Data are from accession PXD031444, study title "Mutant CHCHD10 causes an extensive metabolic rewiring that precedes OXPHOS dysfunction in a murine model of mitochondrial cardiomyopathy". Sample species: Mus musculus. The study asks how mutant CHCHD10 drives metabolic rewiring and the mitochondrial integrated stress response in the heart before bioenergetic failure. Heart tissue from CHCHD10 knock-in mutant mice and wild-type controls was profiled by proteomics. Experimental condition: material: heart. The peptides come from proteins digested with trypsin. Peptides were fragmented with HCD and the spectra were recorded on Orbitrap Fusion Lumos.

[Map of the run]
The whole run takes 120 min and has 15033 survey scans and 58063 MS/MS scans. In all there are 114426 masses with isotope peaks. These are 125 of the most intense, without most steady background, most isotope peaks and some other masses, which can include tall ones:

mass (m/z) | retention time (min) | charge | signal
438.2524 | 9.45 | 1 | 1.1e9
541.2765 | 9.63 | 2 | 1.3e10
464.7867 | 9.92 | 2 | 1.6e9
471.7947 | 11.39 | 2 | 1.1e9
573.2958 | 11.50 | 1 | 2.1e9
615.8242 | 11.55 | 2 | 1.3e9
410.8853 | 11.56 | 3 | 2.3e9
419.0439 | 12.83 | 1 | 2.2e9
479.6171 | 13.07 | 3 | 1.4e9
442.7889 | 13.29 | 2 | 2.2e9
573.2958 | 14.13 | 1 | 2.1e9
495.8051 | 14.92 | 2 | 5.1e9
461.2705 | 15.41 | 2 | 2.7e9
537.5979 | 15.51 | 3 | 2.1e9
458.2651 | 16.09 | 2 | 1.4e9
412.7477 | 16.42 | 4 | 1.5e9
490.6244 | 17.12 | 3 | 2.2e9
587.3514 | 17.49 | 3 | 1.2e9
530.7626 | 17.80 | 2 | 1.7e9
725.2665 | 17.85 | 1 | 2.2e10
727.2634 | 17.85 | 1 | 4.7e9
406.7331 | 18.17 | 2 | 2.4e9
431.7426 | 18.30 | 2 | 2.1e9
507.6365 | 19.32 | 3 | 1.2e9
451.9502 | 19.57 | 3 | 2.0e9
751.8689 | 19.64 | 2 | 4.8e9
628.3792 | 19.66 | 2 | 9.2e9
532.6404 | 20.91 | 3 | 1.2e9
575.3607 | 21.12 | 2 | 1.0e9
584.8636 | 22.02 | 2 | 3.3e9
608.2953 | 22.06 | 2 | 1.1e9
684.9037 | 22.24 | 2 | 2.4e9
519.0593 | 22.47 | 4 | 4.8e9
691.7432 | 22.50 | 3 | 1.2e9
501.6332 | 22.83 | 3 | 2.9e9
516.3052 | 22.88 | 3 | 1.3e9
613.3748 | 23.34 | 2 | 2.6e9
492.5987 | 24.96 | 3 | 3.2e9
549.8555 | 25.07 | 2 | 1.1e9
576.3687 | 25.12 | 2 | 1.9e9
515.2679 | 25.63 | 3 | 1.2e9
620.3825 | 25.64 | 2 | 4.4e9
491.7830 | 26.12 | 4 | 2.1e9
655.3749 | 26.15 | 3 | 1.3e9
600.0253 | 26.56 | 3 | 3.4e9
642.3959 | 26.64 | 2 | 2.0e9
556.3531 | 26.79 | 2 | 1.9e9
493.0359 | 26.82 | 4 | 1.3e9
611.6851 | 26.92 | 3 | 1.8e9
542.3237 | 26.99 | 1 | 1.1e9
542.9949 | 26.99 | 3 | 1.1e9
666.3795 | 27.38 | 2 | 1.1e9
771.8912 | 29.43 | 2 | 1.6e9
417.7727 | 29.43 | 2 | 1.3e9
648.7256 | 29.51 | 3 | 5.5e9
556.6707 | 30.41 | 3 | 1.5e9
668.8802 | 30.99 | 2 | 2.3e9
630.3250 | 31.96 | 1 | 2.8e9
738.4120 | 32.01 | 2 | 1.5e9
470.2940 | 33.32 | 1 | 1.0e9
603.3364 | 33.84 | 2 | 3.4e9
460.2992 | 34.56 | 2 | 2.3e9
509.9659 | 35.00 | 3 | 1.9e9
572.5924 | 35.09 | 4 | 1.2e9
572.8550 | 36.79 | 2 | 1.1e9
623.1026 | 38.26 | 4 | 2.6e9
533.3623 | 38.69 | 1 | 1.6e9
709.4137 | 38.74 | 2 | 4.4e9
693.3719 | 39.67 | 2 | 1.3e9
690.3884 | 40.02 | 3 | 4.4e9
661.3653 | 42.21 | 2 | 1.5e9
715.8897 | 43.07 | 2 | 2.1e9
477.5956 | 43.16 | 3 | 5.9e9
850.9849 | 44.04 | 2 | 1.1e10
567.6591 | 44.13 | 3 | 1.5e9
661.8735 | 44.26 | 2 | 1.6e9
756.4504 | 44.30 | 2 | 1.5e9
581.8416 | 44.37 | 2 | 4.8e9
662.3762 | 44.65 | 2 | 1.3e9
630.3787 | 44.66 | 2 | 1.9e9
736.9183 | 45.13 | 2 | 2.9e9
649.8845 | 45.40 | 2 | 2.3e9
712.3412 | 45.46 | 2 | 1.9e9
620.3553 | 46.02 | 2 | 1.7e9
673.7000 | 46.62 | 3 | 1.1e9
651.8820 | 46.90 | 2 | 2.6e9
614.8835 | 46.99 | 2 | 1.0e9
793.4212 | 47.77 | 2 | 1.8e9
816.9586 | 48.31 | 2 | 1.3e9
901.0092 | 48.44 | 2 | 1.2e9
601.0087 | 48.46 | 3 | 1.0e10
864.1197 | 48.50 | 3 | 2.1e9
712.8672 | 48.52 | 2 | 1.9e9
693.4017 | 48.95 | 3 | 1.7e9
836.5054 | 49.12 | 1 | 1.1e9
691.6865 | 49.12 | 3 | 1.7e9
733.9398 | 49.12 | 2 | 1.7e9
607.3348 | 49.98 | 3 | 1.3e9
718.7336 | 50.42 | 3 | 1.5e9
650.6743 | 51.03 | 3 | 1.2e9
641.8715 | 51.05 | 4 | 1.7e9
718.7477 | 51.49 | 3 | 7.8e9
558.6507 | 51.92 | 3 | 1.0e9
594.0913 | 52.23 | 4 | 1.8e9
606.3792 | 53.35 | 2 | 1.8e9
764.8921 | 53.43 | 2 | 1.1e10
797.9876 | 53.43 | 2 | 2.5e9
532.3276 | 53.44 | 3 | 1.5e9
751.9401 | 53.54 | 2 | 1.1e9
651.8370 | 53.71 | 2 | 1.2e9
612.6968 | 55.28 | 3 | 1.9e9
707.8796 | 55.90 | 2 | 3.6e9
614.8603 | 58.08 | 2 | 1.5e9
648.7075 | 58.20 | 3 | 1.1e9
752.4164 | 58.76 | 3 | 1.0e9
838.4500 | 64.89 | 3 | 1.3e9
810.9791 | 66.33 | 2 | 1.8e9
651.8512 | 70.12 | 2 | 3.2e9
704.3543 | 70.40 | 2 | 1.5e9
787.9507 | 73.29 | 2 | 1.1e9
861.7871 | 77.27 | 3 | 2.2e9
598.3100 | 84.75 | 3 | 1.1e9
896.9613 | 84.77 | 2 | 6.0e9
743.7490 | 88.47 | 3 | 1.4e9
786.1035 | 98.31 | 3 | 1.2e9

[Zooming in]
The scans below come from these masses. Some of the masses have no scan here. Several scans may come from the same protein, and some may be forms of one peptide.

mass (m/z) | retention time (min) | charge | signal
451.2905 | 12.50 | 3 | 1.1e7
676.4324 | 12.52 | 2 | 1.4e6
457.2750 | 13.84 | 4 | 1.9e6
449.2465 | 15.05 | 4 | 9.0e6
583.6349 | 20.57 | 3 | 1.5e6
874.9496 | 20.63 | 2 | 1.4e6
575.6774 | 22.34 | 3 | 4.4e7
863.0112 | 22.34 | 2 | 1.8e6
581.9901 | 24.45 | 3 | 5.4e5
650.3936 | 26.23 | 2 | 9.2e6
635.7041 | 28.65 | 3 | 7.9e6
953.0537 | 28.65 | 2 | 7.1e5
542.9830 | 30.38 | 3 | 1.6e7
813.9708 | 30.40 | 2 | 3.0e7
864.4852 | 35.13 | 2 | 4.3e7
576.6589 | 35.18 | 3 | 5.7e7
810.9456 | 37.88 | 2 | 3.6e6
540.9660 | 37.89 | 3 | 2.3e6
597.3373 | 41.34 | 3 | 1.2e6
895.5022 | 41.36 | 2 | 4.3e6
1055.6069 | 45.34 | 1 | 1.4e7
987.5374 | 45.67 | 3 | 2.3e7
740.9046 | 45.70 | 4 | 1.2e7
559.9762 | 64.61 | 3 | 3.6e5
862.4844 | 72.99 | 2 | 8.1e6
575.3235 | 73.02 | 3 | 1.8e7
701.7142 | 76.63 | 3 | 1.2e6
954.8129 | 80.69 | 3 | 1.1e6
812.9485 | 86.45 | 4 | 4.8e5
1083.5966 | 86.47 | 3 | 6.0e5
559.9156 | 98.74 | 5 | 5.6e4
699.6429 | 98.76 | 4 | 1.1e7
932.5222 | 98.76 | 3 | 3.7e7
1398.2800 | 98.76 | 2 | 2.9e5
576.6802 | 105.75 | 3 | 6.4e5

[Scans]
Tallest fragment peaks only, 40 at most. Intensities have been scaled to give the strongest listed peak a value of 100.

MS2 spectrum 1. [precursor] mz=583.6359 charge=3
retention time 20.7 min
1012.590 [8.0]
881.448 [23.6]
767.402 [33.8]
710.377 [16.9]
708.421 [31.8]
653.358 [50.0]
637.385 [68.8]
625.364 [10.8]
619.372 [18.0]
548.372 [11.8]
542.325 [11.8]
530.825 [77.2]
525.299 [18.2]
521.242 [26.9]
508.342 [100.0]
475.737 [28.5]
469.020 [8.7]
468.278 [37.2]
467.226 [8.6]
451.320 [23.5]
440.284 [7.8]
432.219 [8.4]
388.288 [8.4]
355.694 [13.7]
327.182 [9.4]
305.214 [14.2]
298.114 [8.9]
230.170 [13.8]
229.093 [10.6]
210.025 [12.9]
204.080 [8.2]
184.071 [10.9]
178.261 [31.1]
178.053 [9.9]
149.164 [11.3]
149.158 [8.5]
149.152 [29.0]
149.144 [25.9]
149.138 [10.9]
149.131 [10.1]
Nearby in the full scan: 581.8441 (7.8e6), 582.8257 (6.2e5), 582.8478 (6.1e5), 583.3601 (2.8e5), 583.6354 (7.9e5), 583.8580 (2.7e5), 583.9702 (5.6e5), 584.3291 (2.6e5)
Peaks accounted for:
- y1, 451.320
- y2, 508.342
- y3, 637.385
- y4, 708.421
- b1, 468.278
- b2, 525.299
- b3, 653.358
- b4, 710.377
- b5, 767.402
- b6, 881.448
- y3-H2O, 619.372
- a1, 440.284
- a3, 625.364
- internal GGN, 229.093
- tag ion, 305.214
Call: [TMTpro]-YGQGGNC[Carbamidomethyl]AEGK[TMTpro]
Confidence: firm, 99%
Not ruled out: n/a
Protein: Secernin-3 (Scrn3, Q3TMH2)

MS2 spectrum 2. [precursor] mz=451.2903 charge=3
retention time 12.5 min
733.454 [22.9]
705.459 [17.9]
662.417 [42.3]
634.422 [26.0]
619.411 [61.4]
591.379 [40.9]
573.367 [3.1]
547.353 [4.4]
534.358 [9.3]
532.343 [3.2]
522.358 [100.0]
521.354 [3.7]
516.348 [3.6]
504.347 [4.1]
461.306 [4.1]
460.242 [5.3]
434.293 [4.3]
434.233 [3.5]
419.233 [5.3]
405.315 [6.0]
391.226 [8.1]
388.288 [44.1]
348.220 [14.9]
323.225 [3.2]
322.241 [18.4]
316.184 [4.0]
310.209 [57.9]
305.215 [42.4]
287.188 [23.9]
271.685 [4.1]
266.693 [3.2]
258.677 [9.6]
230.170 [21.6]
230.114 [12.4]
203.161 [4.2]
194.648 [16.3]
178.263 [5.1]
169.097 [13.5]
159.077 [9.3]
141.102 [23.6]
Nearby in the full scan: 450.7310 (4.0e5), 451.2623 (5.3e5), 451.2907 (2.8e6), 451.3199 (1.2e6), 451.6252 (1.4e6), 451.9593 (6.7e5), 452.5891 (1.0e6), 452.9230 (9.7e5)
Peaks accounted for:
- y2, 522.358
- y3, 619.411
- y3²⁺, 310.209
- b2, 534.358
- b3, 591.379
- b4, 662.417
- b5, 733.454
- y1-NH3, 434.293
- y2-H2O, 504.347
- b2-H2O, 516.348
- b2-H2O²⁺, 258.677
- b3-H2O, 573.367
- b3-H2O²⁺, 287.188
- a1, 405.315
- a4, 634.422
- a5, 705.459
- internal AP-CO, 141.102
- internal TG, 159.077
- internal AP, 169.097
- internal TGA, 230.114
- tag ion, 305.215
Call: K[TMTpro]TGAAPAK[TMTpro]
Confidence: fair, 75%
Not ruled out: n/a
Protein: Dihydrolipoyllysine-residue succinyltransferase component of 2-oxoglutarate dehydrogenase complex, mitochondrial (Dlst, Q9D2G2), if the peptide is right

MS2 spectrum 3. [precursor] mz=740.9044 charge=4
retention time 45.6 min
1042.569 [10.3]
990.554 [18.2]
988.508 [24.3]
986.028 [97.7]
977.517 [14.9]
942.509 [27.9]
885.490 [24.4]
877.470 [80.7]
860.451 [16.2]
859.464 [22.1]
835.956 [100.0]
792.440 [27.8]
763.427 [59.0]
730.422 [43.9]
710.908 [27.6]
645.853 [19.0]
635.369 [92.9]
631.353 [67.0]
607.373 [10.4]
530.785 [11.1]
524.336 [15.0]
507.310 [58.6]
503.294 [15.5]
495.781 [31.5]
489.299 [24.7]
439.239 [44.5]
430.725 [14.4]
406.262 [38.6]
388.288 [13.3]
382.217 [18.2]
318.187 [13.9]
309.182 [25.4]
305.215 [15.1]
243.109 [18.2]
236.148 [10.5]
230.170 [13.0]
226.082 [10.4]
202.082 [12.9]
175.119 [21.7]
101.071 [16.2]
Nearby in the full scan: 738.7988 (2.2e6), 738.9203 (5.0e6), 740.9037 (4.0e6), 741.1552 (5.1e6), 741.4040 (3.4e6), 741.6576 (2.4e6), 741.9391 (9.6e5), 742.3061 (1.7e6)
Peaks accounted for:
- y1, 175.119
- y5, 503.294
- y7, 631.353
- y8, 730.422
- y9, 859.464
- y10, 988.508
- y11²⁺, 710.908
- y12²⁺, 792.440
- y13²⁺, 835.956
- y14²⁺, 885.490
- y15²⁺, 942.509
- y16²⁺, 986.028
- y17²⁺, 1042.569
- b1, 406.262
- b2, 507.310
- b3, 635.369
- b4, 763.427
- b5, 877.470
- b6, 990.554
- y16-NH3²⁺, 977.517
- b2-H2O, 489.299
- b5-NH3, 860.451
- a3, 607.373
- internal SN, 202.082
- internal QN, 243.109
- immonium Q, 101.071
- tag ion, 305.215
Call: [TMTpro]-TTQQNISNVSYK[TMTpro]EEVGAGTAVR
Confidence: firm, 99%
Not ruled out: n/a
Protein: Nebulette (Nebl, B7ZCI2)

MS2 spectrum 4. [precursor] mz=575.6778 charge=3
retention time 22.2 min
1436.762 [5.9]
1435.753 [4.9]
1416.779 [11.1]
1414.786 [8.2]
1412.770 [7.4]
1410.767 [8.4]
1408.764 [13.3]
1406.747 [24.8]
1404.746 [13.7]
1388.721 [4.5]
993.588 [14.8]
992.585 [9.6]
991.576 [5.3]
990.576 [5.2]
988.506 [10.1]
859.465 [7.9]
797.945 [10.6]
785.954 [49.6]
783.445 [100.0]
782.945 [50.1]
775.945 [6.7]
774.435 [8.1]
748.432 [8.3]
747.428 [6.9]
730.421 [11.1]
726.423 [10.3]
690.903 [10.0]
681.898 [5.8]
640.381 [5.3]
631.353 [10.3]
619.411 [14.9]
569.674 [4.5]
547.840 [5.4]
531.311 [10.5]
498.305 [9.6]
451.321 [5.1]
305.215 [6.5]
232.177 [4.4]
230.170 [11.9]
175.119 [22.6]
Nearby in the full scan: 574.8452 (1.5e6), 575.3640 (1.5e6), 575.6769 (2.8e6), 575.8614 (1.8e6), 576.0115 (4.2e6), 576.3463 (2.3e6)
Compared with scan 3, the neutral mass is about 1235.58 Da lighter. Shared peaks include that scan's y1, y7, y8, y9 and y10.
Peaks accounted for:
- y1, 175.119
- y7, 631.353
- y8, 730.421
- y9, 859.465
- y10, 988.506
- b3²⁺, 498.305
- b4²⁺, 547.840
- b7²⁺, 640.381
- b8²⁺, 690.903
- b9²⁺, 726.423
- b8-H2O²⁺, 681.898
- precursor-H2O³⁺, 569.674
- tag ion, 305.215
Call: [TMTpro]-K[TMTpro]EEVGAGTAVR
Confidence: firm, 99%
Not ruled out: n/a
Protein: Nebulette (Nebl, B7ZCI2)

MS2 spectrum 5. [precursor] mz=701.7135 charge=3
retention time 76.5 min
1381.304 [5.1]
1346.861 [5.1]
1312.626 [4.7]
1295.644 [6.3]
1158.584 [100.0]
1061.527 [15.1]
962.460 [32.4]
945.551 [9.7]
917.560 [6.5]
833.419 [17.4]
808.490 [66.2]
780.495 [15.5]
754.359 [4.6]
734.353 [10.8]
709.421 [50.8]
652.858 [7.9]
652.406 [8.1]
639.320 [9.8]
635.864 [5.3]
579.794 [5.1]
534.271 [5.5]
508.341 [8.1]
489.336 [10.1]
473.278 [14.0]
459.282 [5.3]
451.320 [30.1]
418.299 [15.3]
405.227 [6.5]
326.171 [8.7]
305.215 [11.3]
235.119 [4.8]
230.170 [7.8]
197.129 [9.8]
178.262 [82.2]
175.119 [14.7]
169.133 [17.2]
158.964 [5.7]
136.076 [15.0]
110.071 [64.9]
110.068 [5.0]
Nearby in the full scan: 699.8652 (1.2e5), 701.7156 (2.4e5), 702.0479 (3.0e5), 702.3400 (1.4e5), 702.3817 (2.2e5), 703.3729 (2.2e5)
Peaks accounted for:
- y1, 175.119
- y3, 405.227
- y4, 534.271
- y6, 734.353
- y7, 833.419
- y8, 962.460
- y9, 1061.527
- y10, 1158.584
- y10²⁺, 579.794
- y11, 1295.644
- b1, 418.299
- b2, 489.336
- b3, 652.406
- b4, 709.421
- b5, 808.490
- b6, 945.551
- b6²⁺, 473.278
- b9²⁺, 635.864
- y11-H2O²⁺, 639.320
- a5, 780.495
- a6, 917.560
- internal PV-CO, 169.133
- internal PV, 197.129
- internal HP, 235.119
- internal PVE, 326.171
- immonium H, 110.071
- immonium Y, 136.076
- tag ion, 305.215
Call: [TMTpro]-LAYGVHPVEVAEEVMR
Confidence: firm, 99%
Not ruled out: n/a
Protein: Dehydrogenase/reductase SDR family member 7C (Dhrs7c, Q8CHS7)

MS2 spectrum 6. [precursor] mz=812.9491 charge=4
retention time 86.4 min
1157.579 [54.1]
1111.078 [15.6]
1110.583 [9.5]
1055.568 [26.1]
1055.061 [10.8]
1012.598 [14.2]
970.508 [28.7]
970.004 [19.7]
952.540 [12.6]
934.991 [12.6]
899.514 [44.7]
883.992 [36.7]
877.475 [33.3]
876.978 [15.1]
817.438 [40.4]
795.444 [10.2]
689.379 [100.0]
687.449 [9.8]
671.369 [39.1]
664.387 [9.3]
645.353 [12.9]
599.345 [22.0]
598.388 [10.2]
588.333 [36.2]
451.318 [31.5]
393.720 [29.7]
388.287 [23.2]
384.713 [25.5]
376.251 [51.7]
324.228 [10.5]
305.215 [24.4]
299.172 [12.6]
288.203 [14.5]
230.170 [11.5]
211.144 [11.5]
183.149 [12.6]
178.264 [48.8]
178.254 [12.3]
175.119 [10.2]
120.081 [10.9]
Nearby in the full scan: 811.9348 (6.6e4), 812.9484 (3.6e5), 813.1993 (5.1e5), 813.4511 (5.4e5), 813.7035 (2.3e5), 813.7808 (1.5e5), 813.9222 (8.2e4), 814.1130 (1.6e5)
Peaks accounted for:
- y1, 175.119
- y2, 288.203
- y7, 817.438
- y10, 1157.579
- y11²⁺, 795.444
- y12²⁺, 876.978
- y14²⁺, 970.004
- y16²⁺, 1055.061
- b1, 376.251
- b3, 588.333
- b4, 689.379
- b6, 899.514
- b7, 1012.598
- y17-NH3²⁺, 1110.583
- b4-H2O, 671.369
- internal PL-CO, 183.149
- internal PL, 211.144
- internal LQG, 299.172
- internal PLL, 324.228
- tag ion, 305.215
- y14²⁺ isotope, 970.508
- y16²⁺ isotope, 1055.568
- y17-NH3²⁺ isotope, 1111.078
Call: [TMTpro]-APDTPLLQGIADYK[TMTpro]PQDGETIELR
Confidence: firm, 99%
Not ruled out: n/a
Protein: Transcobalamin-2 (Tcn2, O88968)

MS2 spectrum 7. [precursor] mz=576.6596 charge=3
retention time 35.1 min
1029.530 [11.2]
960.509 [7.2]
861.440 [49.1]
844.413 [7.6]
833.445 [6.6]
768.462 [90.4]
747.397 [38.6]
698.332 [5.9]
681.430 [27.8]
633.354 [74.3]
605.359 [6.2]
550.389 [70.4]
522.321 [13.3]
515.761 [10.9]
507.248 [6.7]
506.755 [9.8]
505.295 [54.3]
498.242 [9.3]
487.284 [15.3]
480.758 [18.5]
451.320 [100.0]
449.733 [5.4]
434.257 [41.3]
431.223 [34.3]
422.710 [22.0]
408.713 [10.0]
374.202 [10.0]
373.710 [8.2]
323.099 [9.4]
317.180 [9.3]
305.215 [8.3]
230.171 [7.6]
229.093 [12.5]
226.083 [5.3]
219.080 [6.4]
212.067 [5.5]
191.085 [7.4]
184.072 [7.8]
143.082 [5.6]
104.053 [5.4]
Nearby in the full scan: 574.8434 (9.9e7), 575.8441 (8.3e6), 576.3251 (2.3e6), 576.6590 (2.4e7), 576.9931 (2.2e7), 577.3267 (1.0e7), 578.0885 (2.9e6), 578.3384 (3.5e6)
Peaks accounted for:
- y1, 451.320
- y2, 550.389
- y3, 681.430
- y4, 768.462
- b1, 434.257
- b2, 505.295
- b3, 633.354
- b4, 747.397
- b5, 861.440
- b6, 960.509
- b2-H2O, 487.284
- b5-NH3, 844.413
- b7-H2O, 1029.530
- a3, 605.359
- a5, 833.445
- internal SM-CO, 191.085
- internal SM, 219.080
- internal NN, 229.093
- immonium M, 104.053
- tag ion, 305.215
Call: [TMTpro]-EAQNNVSMVK[TMTpro]
Confidence: firm, 99%
Not ruled out: n/a
Protein: Nebulette (Nebl, B7ZCI2)

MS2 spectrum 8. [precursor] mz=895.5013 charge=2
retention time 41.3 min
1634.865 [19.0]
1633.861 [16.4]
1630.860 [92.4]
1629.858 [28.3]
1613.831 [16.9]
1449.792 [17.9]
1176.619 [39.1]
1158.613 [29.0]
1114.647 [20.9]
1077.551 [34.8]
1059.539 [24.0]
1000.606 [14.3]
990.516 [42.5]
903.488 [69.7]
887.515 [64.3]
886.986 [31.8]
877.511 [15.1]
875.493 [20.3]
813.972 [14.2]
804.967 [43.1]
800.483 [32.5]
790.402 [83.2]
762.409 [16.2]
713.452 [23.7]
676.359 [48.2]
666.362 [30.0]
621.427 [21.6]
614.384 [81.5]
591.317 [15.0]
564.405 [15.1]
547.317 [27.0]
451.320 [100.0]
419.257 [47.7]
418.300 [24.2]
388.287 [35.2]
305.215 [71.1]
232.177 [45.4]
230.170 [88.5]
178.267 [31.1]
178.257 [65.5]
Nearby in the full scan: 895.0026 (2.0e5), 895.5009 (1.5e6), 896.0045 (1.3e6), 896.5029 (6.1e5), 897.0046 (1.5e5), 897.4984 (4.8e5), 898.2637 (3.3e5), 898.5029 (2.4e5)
Peaks accounted for:
- y2, 614.384
- y3, 713.452
- y4, 800.483
- y5, 887.515
- y6, 1000.606
- y7, 1114.647
- b1, 419.257
- b2, 547.317
- b3, 676.359
- b4, 790.402
- b5, 903.488
- b6, 990.516
- b7, 1077.551
- b8, 1176.619
- b9²⁺, 804.967
- b7-H2O, 1059.539
- b8-H2O, 1158.613
- a4, 762.409
- a5, 875.493
- precursor-NH3²⁺, 886.986
- tag ion, 305.215
Call: [TMTpro]-NQENISSVK[TMTpro]Y
Confidence: firm, 99%
Not ruled out: n/a
Protein: Nebulette (Nebl, B7ZCI2)

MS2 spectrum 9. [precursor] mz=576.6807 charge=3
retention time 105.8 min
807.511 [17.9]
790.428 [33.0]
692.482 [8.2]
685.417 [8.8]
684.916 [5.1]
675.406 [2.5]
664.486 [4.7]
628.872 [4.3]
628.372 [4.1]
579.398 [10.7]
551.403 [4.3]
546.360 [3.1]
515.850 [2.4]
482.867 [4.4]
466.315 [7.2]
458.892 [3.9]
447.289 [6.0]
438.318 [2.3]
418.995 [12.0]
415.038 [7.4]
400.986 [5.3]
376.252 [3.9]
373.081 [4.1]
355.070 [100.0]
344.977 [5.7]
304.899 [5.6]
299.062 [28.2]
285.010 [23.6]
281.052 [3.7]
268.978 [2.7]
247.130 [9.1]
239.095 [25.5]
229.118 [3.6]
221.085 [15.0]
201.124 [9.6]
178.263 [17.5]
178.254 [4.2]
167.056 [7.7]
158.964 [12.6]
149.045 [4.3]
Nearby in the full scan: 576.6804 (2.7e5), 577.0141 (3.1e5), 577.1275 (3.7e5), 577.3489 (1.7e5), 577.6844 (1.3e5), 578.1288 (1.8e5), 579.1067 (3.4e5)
Peaks accounted for:
- y2, 247.130
- b1, 376.252
- b2, 447.289
- b3, 546.360
- b4, 675.406
- b5, 790.428
- b9²⁺, 628.372
- b10²⁺, 684.916
- y2-H2O, 229.118
- b9²⁺ isotope, 628.872
Call: [TMTpro]-AAVEDPRVLLLDL
Confidence: firm, 99%
Not ruled out: n/a
Protein: Dihydrolipoyllysine-residue succinyltransferase component of 2-oxoglutarate dehydrogenase complex, mitochondrial (Dlst, Q9D2G2)

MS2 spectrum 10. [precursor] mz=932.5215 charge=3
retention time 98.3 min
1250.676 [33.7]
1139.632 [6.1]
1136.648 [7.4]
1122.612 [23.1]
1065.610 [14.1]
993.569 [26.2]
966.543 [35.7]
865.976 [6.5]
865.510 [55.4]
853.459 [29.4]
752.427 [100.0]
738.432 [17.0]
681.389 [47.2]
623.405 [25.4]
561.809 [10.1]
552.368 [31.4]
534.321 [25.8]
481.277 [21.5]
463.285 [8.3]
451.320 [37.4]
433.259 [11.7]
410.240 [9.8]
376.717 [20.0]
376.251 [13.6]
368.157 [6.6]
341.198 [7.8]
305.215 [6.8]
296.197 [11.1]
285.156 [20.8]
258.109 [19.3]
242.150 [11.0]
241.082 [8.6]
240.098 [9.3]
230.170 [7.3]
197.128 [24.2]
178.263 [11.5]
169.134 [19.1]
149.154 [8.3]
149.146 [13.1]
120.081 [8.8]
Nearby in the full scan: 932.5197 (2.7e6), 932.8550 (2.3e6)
Peaks accounted for:
- y1, 451.320
- y2, 552.368
- y3, 623.405
- y4, 738.432
- y5, 853.459
- y6, 966.543
- y7, 1065.610
- y8, 1136.648
- b1, 376.251
- b2, 463.285
- b3, 534.321
- b4, 681.389
- b5, 752.427
- b6, 865.510
- b7, 993.569
- b8, 1122.612
- b9, 1250.676
- internal PV-CO, 169.134
- internal PV, 197.128
- internal QE-H2O, 240.098
- internal LQ, 242.150
- internal QE, 258.109
- internal VNA, 285.156
- internal PVV, 296.197
- internal PVVN, 410.240
- internal PVVNA, 481.277
- immonium F, 120.081
- tag ion, 305.215
Call: [TMTpro]-ASAFALQEQPVVNAVIDDATK[TMTpro]
Confidence: firm, 99%
Not ruled out: n/a
Protein: Dihydrolipoyllysine-residue succinyltransferase component of 2-oxoglutarate dehydrogenase complex, mitochondrial (Dlst, Q9D2G2)

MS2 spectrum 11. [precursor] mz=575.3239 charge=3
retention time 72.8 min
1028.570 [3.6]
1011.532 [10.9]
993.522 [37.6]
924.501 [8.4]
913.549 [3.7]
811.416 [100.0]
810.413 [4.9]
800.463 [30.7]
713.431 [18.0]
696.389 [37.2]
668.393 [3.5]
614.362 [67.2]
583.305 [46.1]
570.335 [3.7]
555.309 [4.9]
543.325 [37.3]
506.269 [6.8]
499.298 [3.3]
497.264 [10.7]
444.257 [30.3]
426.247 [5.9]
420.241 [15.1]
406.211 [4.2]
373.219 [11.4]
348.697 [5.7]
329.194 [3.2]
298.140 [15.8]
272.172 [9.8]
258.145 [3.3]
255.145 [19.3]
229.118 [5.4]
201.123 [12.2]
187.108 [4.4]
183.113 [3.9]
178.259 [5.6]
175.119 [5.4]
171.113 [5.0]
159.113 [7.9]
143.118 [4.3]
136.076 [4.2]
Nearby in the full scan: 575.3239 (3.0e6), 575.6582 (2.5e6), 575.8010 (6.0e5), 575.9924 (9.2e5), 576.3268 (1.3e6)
Peaks accounted for:
- y1, 175.119
- y2, 272.172
- y3, 373.219
- y4, 444.257
- y5, 543.325
- y6, 614.362
- y7, 713.431
- y8, 800.463
- y9, 913.549
- y10, 1028.570
- b1, 420.241
- b2, 583.305
- b3, 696.389
- b4, 811.416
- b5, 924.501
- b6, 1011.532
- y2-NH3, 255.145
- y4-H2O, 426.247
- b6-H2O, 993.522
- a2, 555.309
- a3, 668.393
- internal VA-CO, 143.118
- internal SV-CO, 159.113
- internal VA, 171.113
- internal IS-H2O, 183.113
- internal SV, 187.108
- internal IS, 201.123
- internal ID, 229.118
- internal SVA, 258.145
- immonium Y, 136.076
Call: [TMTpro]-DYIDISVAVATPR
Confidence: firm, 99%
Not ruled out: n/a
Protein: Dihydrolipoyllysine-residue succinyltransferase component of 2-oxoglutarate dehydrogenase complex, mitochondrial (Dlst, Q9D2G2)

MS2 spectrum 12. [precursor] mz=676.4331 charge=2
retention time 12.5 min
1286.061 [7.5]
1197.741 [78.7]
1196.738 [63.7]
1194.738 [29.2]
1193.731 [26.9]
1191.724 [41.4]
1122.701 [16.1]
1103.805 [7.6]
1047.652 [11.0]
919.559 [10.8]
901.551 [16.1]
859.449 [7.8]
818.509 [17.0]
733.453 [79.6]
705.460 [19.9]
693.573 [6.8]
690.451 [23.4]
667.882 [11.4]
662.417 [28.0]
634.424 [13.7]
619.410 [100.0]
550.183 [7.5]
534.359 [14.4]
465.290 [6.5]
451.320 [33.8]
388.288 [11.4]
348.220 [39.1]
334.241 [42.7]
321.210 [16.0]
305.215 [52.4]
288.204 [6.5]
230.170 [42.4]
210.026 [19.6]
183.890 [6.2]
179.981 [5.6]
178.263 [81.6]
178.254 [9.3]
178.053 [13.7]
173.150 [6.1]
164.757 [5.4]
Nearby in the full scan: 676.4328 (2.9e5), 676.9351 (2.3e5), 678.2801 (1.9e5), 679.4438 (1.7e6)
Peaks accounted for:
- y1, 451.320
- y3, 619.410
- y4, 690.451
- y6, 818.509
- y7, 919.559
- b2, 534.359
- b4, 662.417
- b5, 733.453
- b7, 901.551
- a4, 634.424
- a5, 705.460
- tag ion, 305.215
Call: K[TMTpro]TGAAPAK[TMTpro]
Confidence: fair, 70%
Not ruled out: n/a
Protein: Dihydrolipoyllysine-residue succinyltransferase component of 2-oxoglutarate dehydrogenase complex, mitochondrial (Dlst, Q9D2G2), if the peptide is right

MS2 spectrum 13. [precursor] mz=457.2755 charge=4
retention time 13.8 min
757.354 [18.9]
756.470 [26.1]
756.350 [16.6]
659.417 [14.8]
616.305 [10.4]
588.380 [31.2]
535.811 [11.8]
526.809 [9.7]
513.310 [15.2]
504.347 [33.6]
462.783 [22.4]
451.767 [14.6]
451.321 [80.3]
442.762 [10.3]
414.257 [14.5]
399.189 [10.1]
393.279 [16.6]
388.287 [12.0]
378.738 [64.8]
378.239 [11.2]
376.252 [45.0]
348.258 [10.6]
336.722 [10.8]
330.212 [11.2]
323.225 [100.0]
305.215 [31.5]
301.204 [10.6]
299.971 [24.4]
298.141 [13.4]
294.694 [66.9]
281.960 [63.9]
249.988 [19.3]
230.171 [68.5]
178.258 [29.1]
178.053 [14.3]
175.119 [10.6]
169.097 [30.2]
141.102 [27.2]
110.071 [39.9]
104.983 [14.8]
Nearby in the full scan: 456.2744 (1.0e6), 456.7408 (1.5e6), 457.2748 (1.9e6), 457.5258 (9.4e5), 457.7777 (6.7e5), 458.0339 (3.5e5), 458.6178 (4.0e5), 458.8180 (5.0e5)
Peaks accounted for:
- y1, 451.321
- y2, 588.380
- y2²⁺, 294.694
- y3, 659.417
- y3²⁺, 330.212
- y4, 756.470
- y4²⁺, 378.738
- y5²⁺, 414.257
- y6²⁺, 462.783
- y7²⁺, 513.310
- b2, 504.347
- b3²⁺, 301.204
- b4²⁺, 336.722
- b6²⁺, 451.767
- b8²⁺, 535.811
- b6-H2O²⁺, 442.762
- b8-H2O²⁺, 526.809
- internal PA-CO, 141.102
- internal PA, 169.097
- internal PAE, 298.141
- internal PAET, 399.189
- immonium H, 110.071
- tag ion, 305.215
Call: AK[TMTpro]PAETPAPAHK[TMTpro]
Confidence: firm, 99%
Not ruled out: n/a
Protein: Dihydrolipoyllysine-residue succinyltransferase component of 2-oxoglutarate dehydrogenase complex, mitochondrial (Dlst, Q9D2G2)

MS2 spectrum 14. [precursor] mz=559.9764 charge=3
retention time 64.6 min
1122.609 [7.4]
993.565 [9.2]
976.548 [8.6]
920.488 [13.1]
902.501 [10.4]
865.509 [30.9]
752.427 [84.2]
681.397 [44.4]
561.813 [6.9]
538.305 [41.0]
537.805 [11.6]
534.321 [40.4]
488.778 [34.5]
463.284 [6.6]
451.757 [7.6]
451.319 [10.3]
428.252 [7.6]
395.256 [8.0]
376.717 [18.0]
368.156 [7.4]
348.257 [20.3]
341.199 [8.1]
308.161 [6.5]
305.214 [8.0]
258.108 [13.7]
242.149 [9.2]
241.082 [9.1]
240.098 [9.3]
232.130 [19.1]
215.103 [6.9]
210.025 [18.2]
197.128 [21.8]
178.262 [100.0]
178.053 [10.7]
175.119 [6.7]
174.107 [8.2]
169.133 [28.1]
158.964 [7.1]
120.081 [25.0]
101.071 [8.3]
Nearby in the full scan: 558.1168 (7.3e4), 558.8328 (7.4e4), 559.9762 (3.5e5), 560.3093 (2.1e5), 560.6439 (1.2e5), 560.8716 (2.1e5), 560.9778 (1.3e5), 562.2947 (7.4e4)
Compared with scan 10, this peptide measures about 1117.64 Da lighter. The peaks in common include scan 10's b2, b3, b4, b5, b6, b7 and b8.
Peaks accounted for:
- y2, 232.130
- y4, 428.252
- b2, 463.284
- b3, 534.321
- b4, 681.397
- b5, 752.427
- b6, 865.509
- b7, 993.565
- b8, 1122.609
- y2-NH3, 215.103
- b7-NH3, 976.548
- a1, 348.257
- internal PV-CO, 169.133
- internal PV, 197.128
- internal QE-H2O, 240.098
- internal LQ, 242.149
- internal QE, 258.108
- immonium Q, 101.071
- immonium F, 120.081
- tag ion, 305.214
Call: [TMTpro]-ASAFALQEQPVVN
Confidence: firm, 99%
Not ruled out: n/a
Protein: Dihydrolipoyllysine-residue succinyltransferase component of 2-oxoglutarate dehydrogenase complex, mitochondrial (Dlst, Q9D2G2)

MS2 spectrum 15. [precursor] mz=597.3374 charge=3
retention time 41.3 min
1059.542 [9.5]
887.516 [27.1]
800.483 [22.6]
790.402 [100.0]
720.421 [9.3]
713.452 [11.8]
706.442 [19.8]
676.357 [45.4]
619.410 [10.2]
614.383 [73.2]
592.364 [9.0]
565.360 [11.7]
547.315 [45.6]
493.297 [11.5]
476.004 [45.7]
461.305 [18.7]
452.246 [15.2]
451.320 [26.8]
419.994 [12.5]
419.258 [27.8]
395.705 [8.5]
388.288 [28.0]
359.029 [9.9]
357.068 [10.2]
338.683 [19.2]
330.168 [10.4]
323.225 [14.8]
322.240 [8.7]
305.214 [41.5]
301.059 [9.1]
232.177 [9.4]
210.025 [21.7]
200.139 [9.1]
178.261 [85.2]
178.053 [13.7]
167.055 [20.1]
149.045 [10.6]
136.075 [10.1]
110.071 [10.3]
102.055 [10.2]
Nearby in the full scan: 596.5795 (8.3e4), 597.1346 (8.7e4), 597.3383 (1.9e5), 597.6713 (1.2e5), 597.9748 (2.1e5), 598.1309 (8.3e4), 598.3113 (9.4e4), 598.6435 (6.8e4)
The same neutral mass as scan 8, in a different charge state and at about the same time. The peaks in common include scan 8's b1, b2, b3, b4, y2, y3, y4 and y5.
Peaks accounted for:
- y2, 614.383
- y3, 713.452
- y4, 800.483
- y5, 887.516
- b1, 419.258
- b2, 547.315
- b3, 676.357
- b4, 790.402
- b7-H2O, 1059.542
- internal SVK[TMTpro], 619.410
- internal SSVK[TMTpro], 706.442
- immonium E, 102.055
- immonium Y, 136.075
- tag ion, 305.214
Call: [TMTpro]-NQENISSVK[TMTpro]Y
Confidence: firm, 99%
Not ruled out: n/a
Protein: Nebulette (Nebl, B7ZCI2)

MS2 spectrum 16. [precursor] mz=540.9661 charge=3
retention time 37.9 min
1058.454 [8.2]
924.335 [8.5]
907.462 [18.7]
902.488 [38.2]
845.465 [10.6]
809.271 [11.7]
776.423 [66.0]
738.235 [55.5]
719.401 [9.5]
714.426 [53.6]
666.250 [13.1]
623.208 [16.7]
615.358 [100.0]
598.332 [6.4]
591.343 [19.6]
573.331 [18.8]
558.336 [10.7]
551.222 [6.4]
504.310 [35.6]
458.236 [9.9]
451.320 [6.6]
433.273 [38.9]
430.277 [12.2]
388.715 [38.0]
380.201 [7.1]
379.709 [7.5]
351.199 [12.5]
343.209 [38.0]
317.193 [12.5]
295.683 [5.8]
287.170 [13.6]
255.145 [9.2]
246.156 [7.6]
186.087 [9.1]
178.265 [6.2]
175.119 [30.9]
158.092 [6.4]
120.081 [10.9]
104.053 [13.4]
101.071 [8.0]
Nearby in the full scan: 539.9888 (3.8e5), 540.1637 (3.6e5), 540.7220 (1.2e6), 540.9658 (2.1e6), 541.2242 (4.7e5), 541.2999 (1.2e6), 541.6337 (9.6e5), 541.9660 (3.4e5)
Peaks accounted for:
- y1, 175.119
- y2, 246.156
- y3, 317.193
- y4, 430.277
- y5, 558.336
- y6, 615.358
- y7, 714.426
- y8, 845.465
- y9, 902.488
- b1, 433.273
- b2, 504.310
- b3, 591.343
- b4, 719.401
- b5, 776.423
- b6, 907.462
- y1-NH3, 158.092
- y6-NH3, 598.332
- b3-H2O, 573.331
- internal QG, 186.087
- immonium Q, 101.071
- immonium M, 104.053
Call: [TMTpro]-QASQGMVGQLAAR
Confidence: firm, 99%
Not ruled out: n/a
Protein: RuvB-like 2 (Ruvbl2, Q9WTM5)

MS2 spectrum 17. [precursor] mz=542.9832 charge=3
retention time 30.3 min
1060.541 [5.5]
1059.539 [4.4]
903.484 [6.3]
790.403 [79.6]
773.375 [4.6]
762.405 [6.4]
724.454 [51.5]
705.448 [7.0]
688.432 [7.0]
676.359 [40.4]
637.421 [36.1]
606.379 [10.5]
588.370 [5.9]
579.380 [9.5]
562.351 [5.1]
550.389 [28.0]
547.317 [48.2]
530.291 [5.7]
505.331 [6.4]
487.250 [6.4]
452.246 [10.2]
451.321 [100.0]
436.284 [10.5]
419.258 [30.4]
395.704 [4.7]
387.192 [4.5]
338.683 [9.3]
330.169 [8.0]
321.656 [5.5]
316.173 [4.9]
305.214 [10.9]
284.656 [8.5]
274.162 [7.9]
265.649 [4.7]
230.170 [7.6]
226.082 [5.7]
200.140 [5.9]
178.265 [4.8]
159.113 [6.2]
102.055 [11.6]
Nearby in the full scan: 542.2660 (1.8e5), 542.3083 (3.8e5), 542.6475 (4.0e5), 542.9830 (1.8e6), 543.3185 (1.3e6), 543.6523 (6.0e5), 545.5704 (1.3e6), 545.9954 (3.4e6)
Compared with scan 8, this peptide measures about 163.06 Da lighter. Recurring here: scan 8's b1, b2, b3, b4 and b5. Moved by the same mass: that scan's y2 to 451.321 (y1 here), y3 to 550.389 (y2 here), y4 to 637.421 (y3 here), y5 to 724.454 (y4 here).
Peaks accounted for:
- y1, 451.321
- y2, 550.389
- y3, 637.421
- y4, 724.454
- b1, 419.258
- b2, 547.317
- b3, 676.359
- b4, 790.403
- b5, 903.484
- b2-NH3, 530.291
- b4-NH3, 773.375
- b7-H2O, 1059.539
- a4, 762.405
- immonium E, 102.055
- tag ion, 305.214
- b7-H2O isotope, 1060.541
Call: [TMTpro]-NQENISSVK[TMTpro]
Confidence: firm, 99%
Not ruled out: n/a
Protein: Nebulette (Nebl, B7ZCI2)

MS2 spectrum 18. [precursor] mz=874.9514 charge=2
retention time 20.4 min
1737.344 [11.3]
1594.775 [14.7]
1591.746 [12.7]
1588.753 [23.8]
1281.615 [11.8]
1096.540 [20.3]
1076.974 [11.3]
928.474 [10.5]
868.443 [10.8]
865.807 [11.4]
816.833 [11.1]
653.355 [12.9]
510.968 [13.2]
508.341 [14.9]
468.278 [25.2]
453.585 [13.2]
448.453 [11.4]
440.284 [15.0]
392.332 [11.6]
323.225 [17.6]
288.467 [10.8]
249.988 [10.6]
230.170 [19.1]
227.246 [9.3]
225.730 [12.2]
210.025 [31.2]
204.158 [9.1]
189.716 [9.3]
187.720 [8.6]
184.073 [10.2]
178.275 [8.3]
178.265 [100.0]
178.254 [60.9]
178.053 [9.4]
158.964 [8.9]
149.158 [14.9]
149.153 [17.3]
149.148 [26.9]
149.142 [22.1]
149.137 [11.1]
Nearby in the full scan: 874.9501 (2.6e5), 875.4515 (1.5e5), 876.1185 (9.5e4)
Same neutral mass as scan 1, at another charge and at about the same time. Recurring here: that scan's b1, b3 and y2.
Peaks accounted for:
- y2, 508.341
- y5, 868.443
- y8, 1096.540
- y10, 1281.615
- b1, 468.278
- b3, 653.355
- a1, 440.284
Call: [TMTpro]-YGQGGNC[Carbamidomethyl]AEGK[TMTpro]
Confidence: good, 90%
Not ruled out: n/a
Protein: Secernin-3 (Scrn3, Q3TMH2)

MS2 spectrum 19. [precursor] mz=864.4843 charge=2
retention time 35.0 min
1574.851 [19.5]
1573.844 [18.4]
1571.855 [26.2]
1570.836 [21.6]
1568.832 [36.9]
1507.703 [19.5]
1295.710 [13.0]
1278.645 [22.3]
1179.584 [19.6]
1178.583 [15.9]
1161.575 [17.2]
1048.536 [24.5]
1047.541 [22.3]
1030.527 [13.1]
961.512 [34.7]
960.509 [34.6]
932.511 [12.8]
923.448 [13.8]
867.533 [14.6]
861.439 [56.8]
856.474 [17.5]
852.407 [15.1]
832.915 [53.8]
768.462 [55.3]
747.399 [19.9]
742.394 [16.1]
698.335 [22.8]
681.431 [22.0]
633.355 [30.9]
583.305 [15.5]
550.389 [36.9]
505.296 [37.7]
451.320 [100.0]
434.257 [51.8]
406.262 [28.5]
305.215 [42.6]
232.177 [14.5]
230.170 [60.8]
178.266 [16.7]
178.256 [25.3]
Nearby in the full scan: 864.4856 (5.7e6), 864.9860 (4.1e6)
The same neutral mass as scan 7, at another charge and at about the same time. The peaks in common include scan 7's b3, b4, b5, b6, y1, y2, y3 and y4.
Peaks accounted for:
- y1, 451.320
- y2, 550.389
- y3, 681.431
- y4, 768.462
- y5, 867.533
- b1, 434.257
- b2, 505.296
- b3, 633.355
- b4, 747.399
- b5, 861.439
- b6, 960.509
- b7, 1047.541
- b8, 1178.583
- a1, 406.262
- a6, 932.511
- tag ion, 305.215
- b6 isotope, 961.512
- b7 isotope, 1048.536
- b8 isotope, 1179.584
Call: [TMTpro]-EAQNNVSMVK[TMTpro]
Confidence: firm, 99%
Not ruled out: n/a
Protein: Nebulette (Nebl, B7ZCI2)

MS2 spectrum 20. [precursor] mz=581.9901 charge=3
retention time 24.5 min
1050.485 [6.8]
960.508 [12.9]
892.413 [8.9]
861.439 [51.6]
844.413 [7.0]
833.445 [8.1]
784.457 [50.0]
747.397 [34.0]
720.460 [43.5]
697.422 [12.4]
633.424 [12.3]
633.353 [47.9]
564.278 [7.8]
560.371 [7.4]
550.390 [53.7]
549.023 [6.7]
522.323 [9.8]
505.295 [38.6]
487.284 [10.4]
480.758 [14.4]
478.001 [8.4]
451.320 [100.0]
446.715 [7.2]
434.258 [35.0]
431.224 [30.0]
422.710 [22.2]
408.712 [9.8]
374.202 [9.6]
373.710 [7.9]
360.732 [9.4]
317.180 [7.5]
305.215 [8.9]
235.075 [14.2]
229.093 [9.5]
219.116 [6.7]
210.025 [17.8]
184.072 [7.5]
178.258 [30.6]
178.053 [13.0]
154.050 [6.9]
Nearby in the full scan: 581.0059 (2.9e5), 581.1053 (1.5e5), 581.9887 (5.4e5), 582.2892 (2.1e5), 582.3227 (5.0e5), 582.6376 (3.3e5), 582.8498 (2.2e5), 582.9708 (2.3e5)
Compared with scan 7, the neutral mass is about 15.99 Da heavier. The peaks in common include that scan's b1, b2, b3, b4, b5, b6, y1 and y2. Moved by the same mass: scan 7's y3 to 697.422, y4 to 784.457.
Peaks accounted for:
- y1, 451.320
- y2, 550.390
- y3, 697.422
- y4, 784.457
- b1, 434.258
- b2, 505.295
- b3, 633.353
- b4, 747.397
- b5, 861.439
- b6, 960.508
- y3-CH4SO, 633.424
- y4-CH4SO, 720.460
- b2-H2O, 487.284
- b5-NH3, 844.413
- a5, 833.445
- internal NN, 229.093
- internal SM[Oxidation], 235.075
- tag ion, 305.215
Call: [TMTpro]-EAQNNVSM[Oxidation]VK[TMTpro]
Confidence: firm, 99%
Not ruled out: n/a
Protein: Nebulette (Nebl, B7ZCI2)

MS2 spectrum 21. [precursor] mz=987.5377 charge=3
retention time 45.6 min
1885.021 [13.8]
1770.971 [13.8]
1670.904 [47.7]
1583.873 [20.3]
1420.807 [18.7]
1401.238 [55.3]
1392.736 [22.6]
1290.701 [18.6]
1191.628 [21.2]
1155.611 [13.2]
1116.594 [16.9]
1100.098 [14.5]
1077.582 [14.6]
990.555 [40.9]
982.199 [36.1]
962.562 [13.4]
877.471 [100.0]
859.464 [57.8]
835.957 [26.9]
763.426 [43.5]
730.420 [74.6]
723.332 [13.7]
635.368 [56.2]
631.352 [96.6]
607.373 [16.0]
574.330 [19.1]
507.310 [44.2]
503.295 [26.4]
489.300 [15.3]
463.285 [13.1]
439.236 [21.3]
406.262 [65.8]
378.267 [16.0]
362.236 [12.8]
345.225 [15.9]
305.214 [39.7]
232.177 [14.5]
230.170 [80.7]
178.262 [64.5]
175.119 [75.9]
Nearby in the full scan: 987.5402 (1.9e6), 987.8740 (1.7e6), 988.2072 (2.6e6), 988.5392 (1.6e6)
The same neutral mass as scan 3, in a different charge state and at about the same time. Recurring here: scan 3's b5, b6, y1, y5, y7, y8, y9 and y13²⁺.
Peaks accounted for:
- y1, 175.119
- y3, 345.225
- y5, 503.295
- y6, 574.330
- y7, 631.352
- y8, 730.420
- y9, 859.464
- y11, 1420.807
- y12, 1583.873
- y13, 1670.904
- y13²⁺, 835.957
- b1, 406.262
- b2, 507.310
- b3, 635.368
- b4, 763.426
- b5, 877.471
- b6, 990.555
- b7, 1077.582
- b8, 1191.628
- b9, 1290.701
- b2-H2O, 489.300
- a1, 378.267
- a3, 607.373
- a6, 962.562
- tag ion, 305.214
Call: [TMTpro]-TTQQNISNVSYK[TMTpro]EEVGAGTAVR
Confidence: firm, 99%
Not ruled out: n/a
Protein: Nebulette (Nebl, B7ZCI2)

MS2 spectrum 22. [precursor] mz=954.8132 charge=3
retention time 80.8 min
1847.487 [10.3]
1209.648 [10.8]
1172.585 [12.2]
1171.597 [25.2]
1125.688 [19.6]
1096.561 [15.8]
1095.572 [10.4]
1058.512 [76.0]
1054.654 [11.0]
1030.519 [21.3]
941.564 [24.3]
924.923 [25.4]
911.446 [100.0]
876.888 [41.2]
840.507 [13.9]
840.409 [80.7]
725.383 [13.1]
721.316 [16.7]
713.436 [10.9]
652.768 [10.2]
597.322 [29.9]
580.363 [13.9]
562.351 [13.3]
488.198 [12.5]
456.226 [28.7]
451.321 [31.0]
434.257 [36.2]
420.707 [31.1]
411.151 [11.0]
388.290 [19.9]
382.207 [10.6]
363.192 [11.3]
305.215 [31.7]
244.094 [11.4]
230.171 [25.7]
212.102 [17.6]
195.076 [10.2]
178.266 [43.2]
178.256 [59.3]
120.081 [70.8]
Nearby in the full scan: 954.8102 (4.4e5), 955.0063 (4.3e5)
Peaks accounted for:
- b1, 434.257
- b2, 597.322
- b3, 725.383
- b4, 840.409
- b5, 911.446
- b6, 1058.512
- b7, 1171.597
- a6, 1030.519
- internal QD, 244.094
- immonium F, 120.081
- tag ion, 305.215
Call: [TMTpro]-EYQDAFLFNELK[TMTpro]GETM[Oxidation]DTS
Confidence: good, 90%
Not ruled out: n/a
Protein: RuvB-like 2 (Ruvbl2, Q9WTM5)

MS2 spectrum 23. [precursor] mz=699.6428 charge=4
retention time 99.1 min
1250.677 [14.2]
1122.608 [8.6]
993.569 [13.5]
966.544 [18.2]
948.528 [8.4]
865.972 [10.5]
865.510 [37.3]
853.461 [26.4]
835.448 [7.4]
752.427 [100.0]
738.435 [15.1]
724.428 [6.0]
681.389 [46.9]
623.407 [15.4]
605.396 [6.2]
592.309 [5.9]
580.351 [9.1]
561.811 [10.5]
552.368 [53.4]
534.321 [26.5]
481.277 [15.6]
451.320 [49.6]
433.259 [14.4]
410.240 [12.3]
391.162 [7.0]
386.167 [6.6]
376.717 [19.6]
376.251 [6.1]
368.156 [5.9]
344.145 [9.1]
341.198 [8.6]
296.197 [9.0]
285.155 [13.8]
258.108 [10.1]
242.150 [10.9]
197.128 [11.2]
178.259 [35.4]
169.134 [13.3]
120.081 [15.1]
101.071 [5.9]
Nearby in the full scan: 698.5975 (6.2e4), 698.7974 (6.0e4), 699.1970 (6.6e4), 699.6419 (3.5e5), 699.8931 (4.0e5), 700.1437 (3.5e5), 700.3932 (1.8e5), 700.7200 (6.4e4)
Same neutral mass as scan 10, in a different charge state. Recurring here: scan 10's b8, b9, y1, y2, y3, y4, y5 and y6.
Peaks accounted for:
- y1, 451.320
- y2, 552.368
- y3, 623.407
- y4, 738.435
- y5, 853.461
- y6, 966.544
- b1, 376.251
- b3, 534.321
- b4, 681.389
- b5, 752.427
- b6, 865.510
- b7, 993.569
- b8, 1122.608
- b9, 1250.677
- y3-H2O, 605.396
- y5-H2O, 835.448
- y6-H2O, 948.528
- a5, 724.428
- internal PV-CO, 169.134
- internal PV, 197.128
- internal LQ, 242.150
- internal QE, 258.108
- internal VNA, 285.155
- internal PVV, 296.197
- internal IDD, 344.145
- internal QEQ-H2O, 368.156
- internal QEQ, 386.167
- internal PVVN, 410.240
- internal PVVNA, 481.277
- immonium Q, 101.071
- immonium F, 120.081
Call: [TMTpro]-ASAFALQEQPVVNAVIDDATK[TMTpro]
Confidence: firm, 99%
Not ruled out: n/a
Protein: Dihydrolipoyllysine-residue succinyltransferase component of 2-oxoglutarate dehydrogenase complex, mitochondrial (Dlst, Q9D2G2)

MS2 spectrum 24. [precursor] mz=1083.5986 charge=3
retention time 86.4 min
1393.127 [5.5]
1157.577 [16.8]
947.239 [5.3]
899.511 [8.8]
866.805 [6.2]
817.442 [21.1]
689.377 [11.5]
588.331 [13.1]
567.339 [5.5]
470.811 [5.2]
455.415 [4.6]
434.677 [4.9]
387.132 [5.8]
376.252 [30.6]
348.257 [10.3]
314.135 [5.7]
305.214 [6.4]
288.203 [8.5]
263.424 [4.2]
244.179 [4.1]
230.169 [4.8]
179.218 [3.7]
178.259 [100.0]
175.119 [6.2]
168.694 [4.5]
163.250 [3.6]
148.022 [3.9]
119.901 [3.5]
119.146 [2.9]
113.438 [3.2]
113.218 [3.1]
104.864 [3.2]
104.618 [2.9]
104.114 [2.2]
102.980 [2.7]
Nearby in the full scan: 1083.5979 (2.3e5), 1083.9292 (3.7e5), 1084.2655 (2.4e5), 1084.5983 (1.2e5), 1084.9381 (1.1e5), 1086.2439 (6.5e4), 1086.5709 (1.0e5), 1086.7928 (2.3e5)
The same neutral mass as scan 6, at another charge and at about the same time. The peaks in common include that scan's b1, b3, b4, b6, y1, y2, y7 and y10.
Peaks accounted for:
- y1, 175.119
- y2, 288.203
- y7, 817.442
- y10, 1157.577
- b1, 376.252
- b3, 588.331
- b4, 689.377
- b6, 899.511
- a1, 348.257
- internal PDT, 314.135
- tag ion, 305.214
Call: [TMTpro]-APDTPLLQGIADYK[TMTpro]PQDGETIELR
Confidence: good, 90%
Not ruled out: n/a
Protein: Transcobalamin-2 (Tcn2, O88968)

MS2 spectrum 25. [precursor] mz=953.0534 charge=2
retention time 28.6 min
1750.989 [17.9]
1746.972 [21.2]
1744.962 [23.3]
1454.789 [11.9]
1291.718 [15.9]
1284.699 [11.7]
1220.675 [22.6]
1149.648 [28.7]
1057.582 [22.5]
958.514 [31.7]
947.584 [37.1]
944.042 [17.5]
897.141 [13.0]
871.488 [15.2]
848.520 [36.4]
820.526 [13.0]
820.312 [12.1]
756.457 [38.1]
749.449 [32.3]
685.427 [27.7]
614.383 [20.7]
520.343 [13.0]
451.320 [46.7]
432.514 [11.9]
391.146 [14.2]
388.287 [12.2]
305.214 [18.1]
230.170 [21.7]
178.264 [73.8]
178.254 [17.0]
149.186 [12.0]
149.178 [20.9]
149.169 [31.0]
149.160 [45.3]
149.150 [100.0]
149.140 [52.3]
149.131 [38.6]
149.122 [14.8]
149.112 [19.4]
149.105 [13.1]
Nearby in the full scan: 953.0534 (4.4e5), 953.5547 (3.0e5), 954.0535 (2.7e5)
Peaks accounted for:
- y1, 451.320
- y2, 614.383
- y3, 685.427
- y4, 756.457
- y5, 871.488
- y6, 958.514
- y7, 1057.582
- y9, 1284.699
- b2, 520.343
- b4, 749.449
- b5, 848.520
- b6, 947.584
- b8, 1149.648
- b9, 1220.675
- b10, 1291.718
- b11, 1454.789
- a5, 820.526
- precursor-H2O²⁺, 944.042
- tag ion, 305.214
Call: K[TMTpro]STQVVSDAAYK[TMTpro]
Confidence: good, 95%
Not ruled out: n/a
Protein: Nebulette (Nebl, B7ZCI2)

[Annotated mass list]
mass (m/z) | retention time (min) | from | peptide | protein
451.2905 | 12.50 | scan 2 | K[TMTpro]TGAAPAK[TMTpro] (uncertain) | Dlst, if the peptide is right
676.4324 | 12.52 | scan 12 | K[TMTpro]TGAAPAK[TMTpro] (uncertain) | Dlst, if the peptide is right
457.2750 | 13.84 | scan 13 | AK[TMTpro]PAETPAPAHK[TMTpro] | Dlst
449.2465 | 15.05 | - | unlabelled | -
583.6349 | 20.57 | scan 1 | [TMTpro]-YGQGGNC[Carbamidomethyl]AEGK[TMTpro] | Scrn3
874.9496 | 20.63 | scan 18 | [TMTpro]-YGQGGNC[Carbamidomethyl]AEGK[TMTpro] | Scrn3
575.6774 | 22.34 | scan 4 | [TMTpro]-K[TMTpro]EEVGAGTAVR | Nebl
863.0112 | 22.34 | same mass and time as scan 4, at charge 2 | [TMTpro]-K[TMTpro]EEVGAGTAVR | Nebl
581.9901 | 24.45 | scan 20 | [TMTpro]-EAQNNVSM[Oxidation]VK[TMTpro] | Nebl
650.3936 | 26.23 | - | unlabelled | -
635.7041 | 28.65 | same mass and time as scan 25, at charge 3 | K[TMTpro]STQVVSDAAYK[TMTpro] | Nebl
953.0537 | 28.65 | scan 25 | K[TMTpro]STQVVSDAAYK[TMTpro] | Nebl
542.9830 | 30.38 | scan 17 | [TMTpro]-NQENISSVK[TMTpro] | Nebl
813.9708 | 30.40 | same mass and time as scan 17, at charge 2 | [TMTpro]-NQENISSVK[TMTpro] | Nebl
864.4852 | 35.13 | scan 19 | [TMTpro]-EAQNNVSMVK[TMTpro] | Nebl
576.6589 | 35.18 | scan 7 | [TMTpro]-EAQNNVSMVK[TMTpro] | Nebl
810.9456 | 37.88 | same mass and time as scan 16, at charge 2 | [TMTpro]-QASQGMVGQLAAR | Ruvbl2
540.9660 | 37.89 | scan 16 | [TMTpro]-QASQGMVGQLAAR | Ruvbl2
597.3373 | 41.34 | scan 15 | [TMTpro]-NQENISSVK[TMTpro]Y | Nebl
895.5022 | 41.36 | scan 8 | [TMTpro]-NQENISSVK[TMTpro]Y | Nebl
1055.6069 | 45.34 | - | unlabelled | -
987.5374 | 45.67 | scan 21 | [TMTpro]-TTQQNISNVSYK[TMTpro]EEVGAGTAVR | Nebl
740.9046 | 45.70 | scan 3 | [TMTpro]-TTQQNISNVSYK[TMTpro]EEVGAGTAVR | Nebl
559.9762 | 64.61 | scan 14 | [TMTpro]-ASAFALQEQPVVN | Dlst
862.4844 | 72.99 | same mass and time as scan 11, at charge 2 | [TMTpro]-DYIDISVAVATPR | Dlst
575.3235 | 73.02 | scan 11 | [TMTpro]-DYIDISVAVATPR | Dlst
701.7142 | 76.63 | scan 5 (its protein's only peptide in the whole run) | [TMTpro]-LAYGVHPVEVAEEVMR | Dhrs7c (rests on one peptide)
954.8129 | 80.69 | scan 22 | [TMTpro]-EYQDAFLFNELK[TMTpro]GETM[Oxidation]DTS | Ruvbl2
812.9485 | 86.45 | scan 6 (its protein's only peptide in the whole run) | [TMTpro]-APDTPLLQGIADYK[TMTpro]PQDGETIELR | Tcn2 (rests on one peptide)
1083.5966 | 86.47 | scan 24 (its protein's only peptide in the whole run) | [TMTpro]-APDTPLLQGIADYK[TMTpro]PQDGETIELR | Tcn2 (rests on one peptide)
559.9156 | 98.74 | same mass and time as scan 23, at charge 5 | [TMTpro]-ASAFALQEQPVVNAVIDDATK[TMTpro] | Dlst
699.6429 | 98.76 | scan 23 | [TMTpro]-ASAFALQEQPVVNAVIDDATK[TMTpro] | Dlst
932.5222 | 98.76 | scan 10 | [TMTpro]-ASAFALQEQPVVNAVIDDATK[TMTpro] | Dlst
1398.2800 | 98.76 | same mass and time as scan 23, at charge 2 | [TMTpro]-ASAFALQEQPVVNAVIDDATK[TMTpro] | Dlst
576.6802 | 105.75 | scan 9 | [TMTpro]-AAVEDPRVLLLDL | Dlst

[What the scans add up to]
- Scans 3, 4, 7, 8, 15, 17, 19, 20, 21 and 25: 6 peptides of Nebulette (Nebl, B7ZCI2). These scans cover residues 585-606, 741-750, 775-784 and 811-822 of its 1014 residues.
- Scans 9, 10, 11, 13, 14 and 23: 5 peptides of Dihydrolipoyllysine-residue succinyltransferase component of 2-oxoglutarate dehydrogenase complex, mitochondrial (Dlst, Q9D2G2). These scans cover residues 154-165, 288-308, 314-326 and 442-454 of its 454 residues. Scans 2 and 12 may belong here too.
- Scans 16 and 22: 2 peptides of RuvB-like 2 (Ruvbl2, Q9WTM5). These scans cover residues 41-53 and 445-463 of its 463 residues.